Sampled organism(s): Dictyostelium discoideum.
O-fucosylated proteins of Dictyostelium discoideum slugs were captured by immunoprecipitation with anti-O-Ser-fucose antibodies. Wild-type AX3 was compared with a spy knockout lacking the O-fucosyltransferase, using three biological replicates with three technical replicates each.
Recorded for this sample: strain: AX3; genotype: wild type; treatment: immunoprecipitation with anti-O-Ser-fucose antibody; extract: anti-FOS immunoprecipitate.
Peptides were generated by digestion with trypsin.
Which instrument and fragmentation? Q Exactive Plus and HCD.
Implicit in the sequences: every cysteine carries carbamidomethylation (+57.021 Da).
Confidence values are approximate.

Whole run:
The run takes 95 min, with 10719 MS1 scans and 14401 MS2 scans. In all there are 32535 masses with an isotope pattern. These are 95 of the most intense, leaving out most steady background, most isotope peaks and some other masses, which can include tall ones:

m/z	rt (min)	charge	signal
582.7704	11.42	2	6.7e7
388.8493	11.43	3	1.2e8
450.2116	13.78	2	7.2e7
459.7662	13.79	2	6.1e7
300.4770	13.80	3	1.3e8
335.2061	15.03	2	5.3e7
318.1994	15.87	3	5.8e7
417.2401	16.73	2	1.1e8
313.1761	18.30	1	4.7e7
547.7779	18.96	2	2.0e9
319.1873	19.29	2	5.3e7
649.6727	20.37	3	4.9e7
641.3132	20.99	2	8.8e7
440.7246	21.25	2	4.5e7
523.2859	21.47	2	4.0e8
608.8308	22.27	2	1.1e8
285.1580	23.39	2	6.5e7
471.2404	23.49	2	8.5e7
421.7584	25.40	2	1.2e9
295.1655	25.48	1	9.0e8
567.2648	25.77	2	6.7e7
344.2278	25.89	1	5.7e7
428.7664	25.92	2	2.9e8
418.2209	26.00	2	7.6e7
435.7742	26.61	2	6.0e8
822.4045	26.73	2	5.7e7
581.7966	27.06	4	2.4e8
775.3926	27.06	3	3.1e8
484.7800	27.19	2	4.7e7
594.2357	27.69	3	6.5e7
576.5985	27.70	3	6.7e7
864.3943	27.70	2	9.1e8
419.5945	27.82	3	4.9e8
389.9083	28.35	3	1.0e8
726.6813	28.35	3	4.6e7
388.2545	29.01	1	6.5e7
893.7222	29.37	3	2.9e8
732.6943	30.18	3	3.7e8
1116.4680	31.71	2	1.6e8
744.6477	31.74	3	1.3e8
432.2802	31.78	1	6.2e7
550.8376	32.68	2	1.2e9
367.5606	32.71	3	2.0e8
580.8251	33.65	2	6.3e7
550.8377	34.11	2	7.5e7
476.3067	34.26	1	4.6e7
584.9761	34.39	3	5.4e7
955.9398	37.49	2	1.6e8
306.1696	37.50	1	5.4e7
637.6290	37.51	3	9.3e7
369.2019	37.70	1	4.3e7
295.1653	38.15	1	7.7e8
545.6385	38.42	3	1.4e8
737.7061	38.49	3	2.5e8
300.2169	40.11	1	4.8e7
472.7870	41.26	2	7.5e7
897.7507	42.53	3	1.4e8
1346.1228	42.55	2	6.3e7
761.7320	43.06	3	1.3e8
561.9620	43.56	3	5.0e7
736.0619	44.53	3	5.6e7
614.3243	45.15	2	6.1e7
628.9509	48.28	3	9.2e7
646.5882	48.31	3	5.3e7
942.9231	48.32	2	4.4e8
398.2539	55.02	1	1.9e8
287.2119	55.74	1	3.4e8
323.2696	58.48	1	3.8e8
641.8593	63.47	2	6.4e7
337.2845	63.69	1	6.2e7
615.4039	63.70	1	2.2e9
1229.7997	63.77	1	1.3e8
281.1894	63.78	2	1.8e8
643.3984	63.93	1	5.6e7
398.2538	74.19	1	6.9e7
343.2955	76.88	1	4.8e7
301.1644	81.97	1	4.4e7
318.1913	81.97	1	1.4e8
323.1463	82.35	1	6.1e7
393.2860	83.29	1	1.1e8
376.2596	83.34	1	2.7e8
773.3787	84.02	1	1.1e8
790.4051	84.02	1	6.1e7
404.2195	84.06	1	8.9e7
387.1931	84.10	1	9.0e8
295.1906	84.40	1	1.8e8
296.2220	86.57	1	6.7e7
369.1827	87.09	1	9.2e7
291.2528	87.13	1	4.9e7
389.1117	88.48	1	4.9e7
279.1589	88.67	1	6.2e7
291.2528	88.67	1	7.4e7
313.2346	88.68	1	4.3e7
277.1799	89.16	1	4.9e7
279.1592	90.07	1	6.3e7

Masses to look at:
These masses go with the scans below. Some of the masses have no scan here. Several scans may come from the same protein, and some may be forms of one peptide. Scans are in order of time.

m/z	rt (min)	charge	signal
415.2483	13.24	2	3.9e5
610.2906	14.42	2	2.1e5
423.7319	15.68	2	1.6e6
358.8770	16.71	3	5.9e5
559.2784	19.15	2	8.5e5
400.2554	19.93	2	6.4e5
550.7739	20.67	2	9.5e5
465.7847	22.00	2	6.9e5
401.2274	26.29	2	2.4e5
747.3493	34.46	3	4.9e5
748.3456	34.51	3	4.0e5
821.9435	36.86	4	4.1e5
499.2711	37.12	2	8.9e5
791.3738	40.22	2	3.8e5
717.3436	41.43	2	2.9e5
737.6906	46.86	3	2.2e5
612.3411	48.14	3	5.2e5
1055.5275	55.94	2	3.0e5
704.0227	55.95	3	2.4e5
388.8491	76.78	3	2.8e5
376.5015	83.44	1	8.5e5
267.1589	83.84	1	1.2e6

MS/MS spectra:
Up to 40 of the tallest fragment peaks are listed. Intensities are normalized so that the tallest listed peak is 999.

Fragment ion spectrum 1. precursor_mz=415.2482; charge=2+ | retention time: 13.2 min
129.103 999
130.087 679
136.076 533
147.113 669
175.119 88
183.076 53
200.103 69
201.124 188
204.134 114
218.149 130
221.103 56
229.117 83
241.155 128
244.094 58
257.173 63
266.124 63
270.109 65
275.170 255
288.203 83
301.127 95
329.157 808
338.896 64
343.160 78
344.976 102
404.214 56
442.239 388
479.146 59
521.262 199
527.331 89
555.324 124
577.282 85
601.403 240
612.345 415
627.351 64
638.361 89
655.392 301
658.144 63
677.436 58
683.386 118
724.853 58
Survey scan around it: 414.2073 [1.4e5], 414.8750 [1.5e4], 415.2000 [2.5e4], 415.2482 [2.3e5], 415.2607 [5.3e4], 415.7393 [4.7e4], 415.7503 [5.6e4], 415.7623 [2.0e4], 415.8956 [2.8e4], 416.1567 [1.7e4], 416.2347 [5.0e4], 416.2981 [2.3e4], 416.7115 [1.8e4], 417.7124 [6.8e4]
Possible identities:
- RGDIIGAK, very strong
Fragment matches:
ion	m/z
y1-H2O	129.10
y1-NH3	130.09
y1	147.11
y2-NH3	201.12
y2	218.15
int. DI	229.12
y3	275.17
b3	329.16
b4	442.24
a5	527.33
b5	555.32
b6	612.35
a7	655.39
b7	683.39

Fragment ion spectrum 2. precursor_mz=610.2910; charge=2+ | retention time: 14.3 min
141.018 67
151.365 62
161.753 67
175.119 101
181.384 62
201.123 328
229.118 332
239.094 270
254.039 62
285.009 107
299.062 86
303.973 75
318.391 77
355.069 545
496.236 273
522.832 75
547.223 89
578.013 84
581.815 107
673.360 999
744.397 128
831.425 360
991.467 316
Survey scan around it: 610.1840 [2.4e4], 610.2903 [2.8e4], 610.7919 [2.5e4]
Possible identities:
- VECSAPQTTAR, very strong
Fragment matches:
ion	m/z
y1	175.12
a2	201.12
b2	229.12
y9++	496.24
b5	547.22
y6	673.36
y7	744.40
y8	831.43
y9	991.47

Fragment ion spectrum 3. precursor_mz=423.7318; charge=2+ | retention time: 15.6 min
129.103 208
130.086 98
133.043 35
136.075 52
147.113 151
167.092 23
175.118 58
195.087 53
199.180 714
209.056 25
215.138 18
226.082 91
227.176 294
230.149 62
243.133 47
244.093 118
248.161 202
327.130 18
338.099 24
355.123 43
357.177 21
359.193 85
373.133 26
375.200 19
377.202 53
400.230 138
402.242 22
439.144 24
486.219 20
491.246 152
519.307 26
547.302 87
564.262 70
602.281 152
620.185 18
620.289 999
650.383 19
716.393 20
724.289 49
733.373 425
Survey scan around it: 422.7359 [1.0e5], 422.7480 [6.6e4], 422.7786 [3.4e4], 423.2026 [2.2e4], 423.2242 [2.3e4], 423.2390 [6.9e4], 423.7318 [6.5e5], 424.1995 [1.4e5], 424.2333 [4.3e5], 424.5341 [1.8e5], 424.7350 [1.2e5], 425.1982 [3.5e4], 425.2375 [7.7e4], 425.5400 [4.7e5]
Possible identities:
- LLENETK, very strong
Fragment matches:
ion	m/z
y1-H2O	129.10
y1-NH3	130.09
y1	147.11
a2	199.18
int. LE-CO	215.14
int. EN-H2O	226.08
b2	227.18
y2-H2O	230.15
int. LE	243.13
int. EN	244.09
y2	248.16
int. ENE-H2O	355.12
int. LEN	357.18
y3-H2O	359.19
int. ENE	373.13
y3	377.20
int. LENE	486.22
y4	491.25
y5-H2O	602.28
y5	620.29
y6	733.37

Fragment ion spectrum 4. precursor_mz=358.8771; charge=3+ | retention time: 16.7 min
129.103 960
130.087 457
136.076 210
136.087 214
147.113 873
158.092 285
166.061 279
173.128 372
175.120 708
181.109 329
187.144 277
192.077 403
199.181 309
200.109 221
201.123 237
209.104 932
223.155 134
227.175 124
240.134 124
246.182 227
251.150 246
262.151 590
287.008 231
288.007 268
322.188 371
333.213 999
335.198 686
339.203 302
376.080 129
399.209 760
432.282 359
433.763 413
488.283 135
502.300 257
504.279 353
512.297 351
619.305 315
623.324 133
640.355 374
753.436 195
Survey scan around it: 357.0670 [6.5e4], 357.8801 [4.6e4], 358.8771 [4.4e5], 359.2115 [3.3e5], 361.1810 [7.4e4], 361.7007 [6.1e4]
Possible identities:
- AHILQIHSR, very strong
Fragment matches:
ion	m/z
y1-NH3	158.09
y1	175.12
a2	181.11
y3++	200.11
b2	209.10
y2	262.15
b3	322.19
y8+++	335.20
y3	399.21
y7++	433.76
y8++	502.30
y4	512.30
y5-NH3	623.32
y5	640.36
y6	753.44

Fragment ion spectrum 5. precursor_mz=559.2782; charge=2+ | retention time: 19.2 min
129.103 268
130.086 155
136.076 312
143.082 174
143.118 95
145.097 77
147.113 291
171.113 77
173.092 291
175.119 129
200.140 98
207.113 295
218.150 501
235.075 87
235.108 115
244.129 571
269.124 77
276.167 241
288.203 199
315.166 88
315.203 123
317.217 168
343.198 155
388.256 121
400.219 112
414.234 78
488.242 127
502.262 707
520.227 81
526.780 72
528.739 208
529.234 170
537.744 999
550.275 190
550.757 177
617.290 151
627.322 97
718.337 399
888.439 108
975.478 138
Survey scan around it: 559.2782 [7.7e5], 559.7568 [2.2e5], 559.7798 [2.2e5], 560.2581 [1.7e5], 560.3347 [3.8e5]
Possible identities:
- AASGLTDPETR, very strong
Fragment matches:
ion	m/z
b2	143.08
y1	175.12
b4-H2O	269.12
y2	276.17
b5	400.22
y9++	488.24
y4	502.26
parent-H2O++	550.28
y5	617.29
y6	718.34
y8	888.44
y9	975.48

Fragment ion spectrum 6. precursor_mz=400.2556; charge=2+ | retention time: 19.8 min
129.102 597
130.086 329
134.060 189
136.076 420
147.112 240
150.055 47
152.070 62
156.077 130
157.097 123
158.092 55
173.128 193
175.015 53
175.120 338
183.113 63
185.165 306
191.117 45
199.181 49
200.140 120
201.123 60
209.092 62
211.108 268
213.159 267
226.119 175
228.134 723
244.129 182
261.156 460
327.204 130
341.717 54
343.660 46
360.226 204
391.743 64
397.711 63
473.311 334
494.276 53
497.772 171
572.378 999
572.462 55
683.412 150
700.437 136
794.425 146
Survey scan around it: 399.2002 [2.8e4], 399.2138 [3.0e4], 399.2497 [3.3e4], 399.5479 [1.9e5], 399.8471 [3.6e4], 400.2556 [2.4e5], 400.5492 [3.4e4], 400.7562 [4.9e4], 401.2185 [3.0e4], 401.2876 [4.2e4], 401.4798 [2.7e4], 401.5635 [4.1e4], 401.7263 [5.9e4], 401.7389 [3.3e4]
Possible identities:
- VQVLVNK, very strong
Fragment matches:
ion	m/z
y1-H2O	129.10
y1-NH3	130.09
y1	147.11
int. VL-CO	185.17
a2	200.14
b2-NH3	211.11
int. VL	213.16
b2	228.13
y2-NH3	244.13
y2	261.16
b3	327.20
y3	360.23
parent-NH3++	391.74
y4	473.31
y5	572.38
y6-NH3	683.41
y6	700.44

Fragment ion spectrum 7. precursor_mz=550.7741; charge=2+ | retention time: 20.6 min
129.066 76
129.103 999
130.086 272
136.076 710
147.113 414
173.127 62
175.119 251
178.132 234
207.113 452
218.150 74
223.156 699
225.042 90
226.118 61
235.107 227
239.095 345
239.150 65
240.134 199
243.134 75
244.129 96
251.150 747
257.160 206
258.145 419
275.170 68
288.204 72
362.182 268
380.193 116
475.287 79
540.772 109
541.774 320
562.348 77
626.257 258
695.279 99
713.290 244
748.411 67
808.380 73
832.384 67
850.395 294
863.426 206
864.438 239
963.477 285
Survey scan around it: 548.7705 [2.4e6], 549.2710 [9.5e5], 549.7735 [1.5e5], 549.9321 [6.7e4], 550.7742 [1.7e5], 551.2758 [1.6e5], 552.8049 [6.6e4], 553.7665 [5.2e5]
Possible identities:
- HLEMDSIQK, very strong
Fragment matches:
ion	m/z
y1-H2O	129.10
y1-NH3	130.09
y1	147.11
a2	223.16
int. LE	243.13
b2	251.15
y2-H2O	257.16
y2-NH3	258.15
y2	275.17
b3-H2O	362.18
b3	380.19
y4	475.29
b5	626.26
b6-H2O	695.28
b6	713.29
y7-H2O	832.38
y7	850.40
y8	963.48

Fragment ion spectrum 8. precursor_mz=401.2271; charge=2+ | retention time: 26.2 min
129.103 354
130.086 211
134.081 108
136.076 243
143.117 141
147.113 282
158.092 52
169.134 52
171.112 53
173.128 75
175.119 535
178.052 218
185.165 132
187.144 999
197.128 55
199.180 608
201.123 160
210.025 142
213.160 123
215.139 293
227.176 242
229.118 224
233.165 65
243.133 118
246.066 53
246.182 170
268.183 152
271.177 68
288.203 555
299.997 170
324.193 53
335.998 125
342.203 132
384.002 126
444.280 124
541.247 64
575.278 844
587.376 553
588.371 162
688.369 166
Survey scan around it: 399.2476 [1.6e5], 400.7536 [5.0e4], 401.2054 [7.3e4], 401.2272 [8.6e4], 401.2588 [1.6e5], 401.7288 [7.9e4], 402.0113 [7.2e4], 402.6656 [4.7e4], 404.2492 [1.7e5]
Possible identities:
- LLGDDIR, weak
Fragment matches:
ion	m/z
y1-NH3	158.09
y1	175.12
a2	199.18
b2	227.18
y2-NH3	271.18
y2	288.20
y5	575.28
y6	688.37

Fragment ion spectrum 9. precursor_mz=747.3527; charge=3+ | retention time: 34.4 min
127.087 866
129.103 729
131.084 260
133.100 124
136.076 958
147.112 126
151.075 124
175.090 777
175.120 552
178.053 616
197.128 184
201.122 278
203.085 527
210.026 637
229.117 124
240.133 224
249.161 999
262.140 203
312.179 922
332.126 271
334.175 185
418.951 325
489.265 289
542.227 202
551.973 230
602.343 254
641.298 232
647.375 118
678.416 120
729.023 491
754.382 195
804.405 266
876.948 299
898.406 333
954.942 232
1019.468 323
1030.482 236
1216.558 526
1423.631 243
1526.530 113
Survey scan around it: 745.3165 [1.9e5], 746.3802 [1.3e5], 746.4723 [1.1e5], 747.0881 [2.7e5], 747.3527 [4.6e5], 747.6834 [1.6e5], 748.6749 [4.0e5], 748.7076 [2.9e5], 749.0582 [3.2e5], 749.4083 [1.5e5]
Possible identities:
- AMEIDEKPTEEYSDIGGLDK, strong
Fragment matches:
ion	m/z
y1-H2O	129.10
Imm-Y	136.08
y1	147.11
a2	175.09
b2	203.09
y2	262.14
b3	332.13
y5	489.27
b5-H2O	542.23
y6	602.34
y8	804.41
y16++	898.41
y17++	954.94
y18++	1019.47
y13	1423.63

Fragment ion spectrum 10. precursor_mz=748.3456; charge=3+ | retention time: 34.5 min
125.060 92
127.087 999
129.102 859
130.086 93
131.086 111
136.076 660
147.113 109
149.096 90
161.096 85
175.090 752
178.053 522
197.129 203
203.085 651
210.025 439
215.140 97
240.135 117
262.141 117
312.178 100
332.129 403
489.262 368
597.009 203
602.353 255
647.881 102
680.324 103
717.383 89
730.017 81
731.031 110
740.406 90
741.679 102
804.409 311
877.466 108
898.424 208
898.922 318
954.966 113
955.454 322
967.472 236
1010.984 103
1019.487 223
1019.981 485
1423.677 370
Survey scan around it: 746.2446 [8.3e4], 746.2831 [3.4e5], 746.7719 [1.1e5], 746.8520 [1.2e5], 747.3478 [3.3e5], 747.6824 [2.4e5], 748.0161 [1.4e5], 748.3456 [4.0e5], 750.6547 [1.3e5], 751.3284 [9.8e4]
Possible identities:
- AMEIDEKPTEEYSDIGGLDK isolated at M+3, strong
Fragment matches:
ion	m/z
y1-H2O	129.10
y1-NH3	130.09
Imm-Y	136.08
y1	147.11
a2	175.09
b2	203.09
y2	262.14
b3	332.13
y5	489.26
y6	602.35
y7	717.38
parent-NH3+++	741.68
y8	804.41
y16++	898.42
y16++ 13C	898.92
y17++	954.97
y9	967.47
y18-NH3++	1010.98
y18++	1019.49
y18++ 13C	1019.98
y13	1423.68

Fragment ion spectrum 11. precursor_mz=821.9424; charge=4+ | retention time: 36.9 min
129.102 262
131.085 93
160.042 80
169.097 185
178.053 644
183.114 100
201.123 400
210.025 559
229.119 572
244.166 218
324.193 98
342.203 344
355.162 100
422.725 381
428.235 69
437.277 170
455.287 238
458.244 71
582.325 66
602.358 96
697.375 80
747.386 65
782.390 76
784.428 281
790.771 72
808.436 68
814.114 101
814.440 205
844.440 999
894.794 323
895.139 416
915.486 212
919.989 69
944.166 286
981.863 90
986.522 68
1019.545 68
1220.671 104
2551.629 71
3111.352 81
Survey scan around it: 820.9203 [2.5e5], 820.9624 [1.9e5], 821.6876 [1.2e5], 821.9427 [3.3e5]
Possible identities:
- EVILFPAMKPEQVSKPVTTTTAAPTTTEAPK isolated at M+1, strong
Fragment matches:
ion	m/z
y1-H2O	129.10
int. PA	169.10
a2	201.12
b2	229.12
y2	244.17
b3-H2O	324.19
b3	342.20
int. PEQ	355.16
y8++	422.73
int. PAMK	428.24
b4-H2O	437.28
b4	455.29
y9++	458.24
b5	602.36
y7	747.39
b23+++	814.11
y8	844.44
y26+++	894.79
y9	915.49
y10	986.52
b23++	1220.67

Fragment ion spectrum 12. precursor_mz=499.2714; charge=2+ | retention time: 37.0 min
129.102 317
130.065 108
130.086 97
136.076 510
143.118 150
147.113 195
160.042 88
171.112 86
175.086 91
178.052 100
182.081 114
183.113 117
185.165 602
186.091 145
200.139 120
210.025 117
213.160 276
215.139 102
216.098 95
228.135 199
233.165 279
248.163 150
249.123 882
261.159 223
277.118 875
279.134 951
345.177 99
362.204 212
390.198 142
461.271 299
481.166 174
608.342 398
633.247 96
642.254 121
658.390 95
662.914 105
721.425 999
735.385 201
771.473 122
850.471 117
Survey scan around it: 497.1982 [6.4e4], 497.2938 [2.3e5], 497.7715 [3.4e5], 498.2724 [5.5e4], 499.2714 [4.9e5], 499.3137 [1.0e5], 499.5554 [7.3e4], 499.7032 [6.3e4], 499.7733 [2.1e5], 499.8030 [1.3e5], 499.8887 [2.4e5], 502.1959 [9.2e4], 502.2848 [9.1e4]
Possible identities:
- FELFVNTK, very strong
Fragment matches:
ion	m/z
y1-H2O	129.10
y1-NH3	130.09
y1	147.11
int. NT	216.10
int. LF-CO	233.17
y2	248.16
a2	249.12
int. LF	261.16
b2	277.12
y3-NH3	345.18
y3	362.20
b3	390.20
y4	461.27
y5	608.34
y6	721.43
y7	850.47

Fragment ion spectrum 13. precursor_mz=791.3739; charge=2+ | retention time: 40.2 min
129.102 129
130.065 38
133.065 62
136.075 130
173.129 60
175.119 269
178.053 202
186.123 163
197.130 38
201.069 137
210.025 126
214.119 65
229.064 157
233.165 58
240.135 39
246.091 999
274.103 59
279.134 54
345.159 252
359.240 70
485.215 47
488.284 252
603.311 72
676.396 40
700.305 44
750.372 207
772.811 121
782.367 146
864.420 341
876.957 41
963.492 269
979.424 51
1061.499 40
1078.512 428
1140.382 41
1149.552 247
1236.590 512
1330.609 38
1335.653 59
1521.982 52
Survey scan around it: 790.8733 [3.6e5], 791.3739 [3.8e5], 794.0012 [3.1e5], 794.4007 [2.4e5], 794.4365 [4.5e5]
Possible identities:
- MNVSADVNFDELAR isolated at M+1, very strong
Fragment matches:
ion	m/z
y1	175.12
int. NV-CO	186.12
int. NV	214.12
b2-NH3	229.06
b2	246.09
int. SAD	274.10
b3	345.16
y3	359.24
b5-H2O	485.22
y4	488.28
y5	603.31
b7-NH3	700.31
y6	750.37
parent-NH3++	782.37
y7	864.42
y8	963.49
y9-NH3	1061.50
y9	1078.51
y10	1149.55
y11	1236.59
y12	1335.65

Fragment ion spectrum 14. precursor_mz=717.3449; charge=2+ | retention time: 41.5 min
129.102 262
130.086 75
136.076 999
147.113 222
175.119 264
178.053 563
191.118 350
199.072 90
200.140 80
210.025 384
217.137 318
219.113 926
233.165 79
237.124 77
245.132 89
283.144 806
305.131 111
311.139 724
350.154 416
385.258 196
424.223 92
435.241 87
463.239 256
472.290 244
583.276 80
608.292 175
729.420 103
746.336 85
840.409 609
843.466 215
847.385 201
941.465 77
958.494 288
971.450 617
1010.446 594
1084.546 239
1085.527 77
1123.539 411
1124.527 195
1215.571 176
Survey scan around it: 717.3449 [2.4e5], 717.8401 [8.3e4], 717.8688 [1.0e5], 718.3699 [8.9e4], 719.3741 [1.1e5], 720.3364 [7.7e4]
Possible identities:
- FAMLMSDTYNIK, strong
Fragment matches:
ion	m/z
y1-H2O	129.10
y1-NH3	130.09
Imm-Y	136.08
y1	147.11
a2	191.12
int. ML-CO	217.14
b2	219.11
int. ML	245.13
b3	350.15
a4	435.24
b4	463.24
y10++	608.29
y7	840.41
y8	971.45
y10	1215.57

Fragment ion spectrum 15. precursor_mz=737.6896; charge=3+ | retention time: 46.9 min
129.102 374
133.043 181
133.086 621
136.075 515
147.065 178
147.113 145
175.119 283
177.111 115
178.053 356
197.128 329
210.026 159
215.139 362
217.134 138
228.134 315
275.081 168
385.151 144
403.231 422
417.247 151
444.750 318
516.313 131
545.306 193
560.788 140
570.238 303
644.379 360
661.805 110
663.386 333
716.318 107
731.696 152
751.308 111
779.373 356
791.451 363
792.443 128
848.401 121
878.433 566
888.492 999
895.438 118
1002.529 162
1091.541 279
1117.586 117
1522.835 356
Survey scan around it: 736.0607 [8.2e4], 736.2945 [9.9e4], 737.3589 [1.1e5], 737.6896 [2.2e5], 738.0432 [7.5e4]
Possible identities:
- EICNAYTELNNPFVQIER isolated at M+1, strong
Fragment matches:
ion	m/z
Imm-C(cam)	133.04
Imm-Y	136.08
y1	175.12
a2	215.14
int. LN	228.13
int. CN	275.08
b3-H2O	385.15
y3	417.25
y7++	444.75
y4	545.31
b5-H2O	570.24
y5	644.38
b6	751.31
y6	791.45
y7	888.49
y15-H2O++	895.44
y8	1002.53

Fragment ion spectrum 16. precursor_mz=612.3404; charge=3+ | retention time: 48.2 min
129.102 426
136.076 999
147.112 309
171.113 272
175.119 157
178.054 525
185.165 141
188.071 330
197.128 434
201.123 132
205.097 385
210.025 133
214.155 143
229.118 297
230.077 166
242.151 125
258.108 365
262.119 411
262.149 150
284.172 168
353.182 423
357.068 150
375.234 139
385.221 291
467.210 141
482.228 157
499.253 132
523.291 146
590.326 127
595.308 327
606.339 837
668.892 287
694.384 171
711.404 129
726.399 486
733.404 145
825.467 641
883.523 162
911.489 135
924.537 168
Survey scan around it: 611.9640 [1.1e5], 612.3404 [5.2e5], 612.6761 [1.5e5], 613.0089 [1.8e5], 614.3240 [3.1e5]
Possible identities:
- QIQELVEAVVLPMTHK, very strong
Fragment matches:
ion	m/z
y1-H2O	129.10
y1	147.11
int. AV	171.11
int. VE-CO	201.12
a2	214.16
int. VE	229.12
b2	242.15
int. QE	258.11
y2	284.17
b3-NH3	353.18
y3	385.22
int. PMTH	467.21
b4-NH3	482.23
b4	499.25
b5-NH3	595.31
parent-H2O+++	606.34
y12++	668.89
b6-NH3	694.38
b6	711.40
y6	726.40
y13++	733.40
y7	825.47
b8	911.49
y8	924.54

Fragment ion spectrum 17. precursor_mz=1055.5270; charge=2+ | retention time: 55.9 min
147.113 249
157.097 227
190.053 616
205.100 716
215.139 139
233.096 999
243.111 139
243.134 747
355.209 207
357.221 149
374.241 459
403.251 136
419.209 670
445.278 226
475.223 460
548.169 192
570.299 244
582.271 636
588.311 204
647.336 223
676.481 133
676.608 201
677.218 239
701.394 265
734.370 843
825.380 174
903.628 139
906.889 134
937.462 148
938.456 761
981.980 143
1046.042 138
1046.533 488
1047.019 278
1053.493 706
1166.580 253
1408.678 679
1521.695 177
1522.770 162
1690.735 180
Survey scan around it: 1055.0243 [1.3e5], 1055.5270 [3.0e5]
Possible identities:
- TMLELLNQLDGFSSDANIK isolated at M+1, very strong
Fragment matches:
ion	m/z
y1	147.11
a2	205.10
int. LE-CO	215.14
b2	233.10
int. NQ	243.11
int. LE	243.13
y3	374.24
y4	445.28
b4	475.22
b5-H2O	570.30
b5	588.31
y6	647.34
b6	701.39
y7	734.37
y9	938.46
parent-H2O++	1046.04
parent-NH3++	1046.53
y10	1053.49
y11	1166.58
y13	1408.68

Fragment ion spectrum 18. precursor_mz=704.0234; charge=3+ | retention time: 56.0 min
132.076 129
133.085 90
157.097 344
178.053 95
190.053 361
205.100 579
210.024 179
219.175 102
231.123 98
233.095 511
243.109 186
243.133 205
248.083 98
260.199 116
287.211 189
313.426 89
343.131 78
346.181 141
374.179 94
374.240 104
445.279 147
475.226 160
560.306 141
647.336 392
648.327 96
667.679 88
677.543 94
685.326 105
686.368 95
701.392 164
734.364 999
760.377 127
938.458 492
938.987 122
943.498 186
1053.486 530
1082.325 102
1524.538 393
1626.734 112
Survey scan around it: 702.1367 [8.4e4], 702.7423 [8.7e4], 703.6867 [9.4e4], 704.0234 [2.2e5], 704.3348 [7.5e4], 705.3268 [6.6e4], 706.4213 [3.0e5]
Possible identities:
- TMLELLNQLDGFSSDANIK isolated at M+1, very strong
Fragment matches:
ion	m/z
a2	205.10
b2	233.10
int. NQ	243.11
int. LE	243.13
y2	260.20
b3	346.18
y3	374.24
y4	445.28
b4	475.23
y5	560.31
y6	647.34
b6	701.39
y7	734.36
y9	938.46
y17++	938.99
b8	943.50
y10	1053.49

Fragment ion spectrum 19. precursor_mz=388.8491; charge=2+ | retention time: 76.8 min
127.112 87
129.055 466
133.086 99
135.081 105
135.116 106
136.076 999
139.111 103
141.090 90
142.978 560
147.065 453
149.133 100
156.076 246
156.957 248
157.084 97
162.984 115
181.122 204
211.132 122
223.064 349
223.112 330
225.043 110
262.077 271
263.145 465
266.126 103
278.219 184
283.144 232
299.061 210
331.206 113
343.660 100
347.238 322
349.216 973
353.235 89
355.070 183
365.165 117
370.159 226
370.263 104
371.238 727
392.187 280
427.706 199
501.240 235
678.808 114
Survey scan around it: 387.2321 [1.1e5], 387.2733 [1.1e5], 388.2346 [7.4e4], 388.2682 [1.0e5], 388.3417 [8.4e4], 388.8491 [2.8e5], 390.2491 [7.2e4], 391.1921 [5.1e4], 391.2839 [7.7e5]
Possible identities: unidentified

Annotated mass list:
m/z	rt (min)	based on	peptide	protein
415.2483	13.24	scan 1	RGDIIGAK	lysS
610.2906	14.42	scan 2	VECSAPQTTAR	lysS
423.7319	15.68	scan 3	LLENETK	psmC3
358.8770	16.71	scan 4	AHILQIHSR	psmC3
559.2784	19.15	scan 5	AASGLTDPETR	lysS
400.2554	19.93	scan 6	VQVLVNK	lysS
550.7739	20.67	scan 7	HLEMDSIQK	psmC3
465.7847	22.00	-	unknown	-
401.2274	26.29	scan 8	LLGDDIR (uncertain)	tkt-1 (or a close relative), if the peptide is right
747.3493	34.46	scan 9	AMEIDEKPTEEYSDIGGLDK	psmC3
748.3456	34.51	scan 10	AMEIDEKPTEEYSDIGGLDK isolated at M+3	psmC3
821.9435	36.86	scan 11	EVILFPAMKPEQVSKPVTTTTAAPTTTEAPK isolated at M+1	lysS
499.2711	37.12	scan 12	FELFVNTK	lysS
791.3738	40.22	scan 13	MNVSADVNFDELAR isolated at M+1	psmC3
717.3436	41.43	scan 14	FAMLMSDTYNIK	lysS
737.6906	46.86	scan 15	EICNAYTELNNPFVQIER isolated at M+1	lysS
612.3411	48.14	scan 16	QIQELVEAVVLPMTHK	psmC3
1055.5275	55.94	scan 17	TMLELLNQLDGFSSDANIK isolated at M+1	psmC3
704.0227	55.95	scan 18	TMLELLNQLDGFSSDANIK isolated at M+1	psmC3
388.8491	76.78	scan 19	unknown	-
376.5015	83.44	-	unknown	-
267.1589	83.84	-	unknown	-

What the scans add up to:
- Scans 1, 2, 5, 6, 11, 12, 14 and 15: 8 peptides of Lysine--tRNA ligase (lysS, Q54TY4). These scans cover residues 108-114, 133-140, 171-181, 385-395, 439-464 and 507-549 of its 551 residues.
- Scans 3, 4, 7, 9, 10, 13, 16, 17 and 18: 7 peptides of 26S proteasome regulatory subunit 6A homolog (psmC3, Q54PN7). These scans cover residues 40-46, 56-64, 156-191, 291-309, 345-353 and 355-368 of its 421 residues.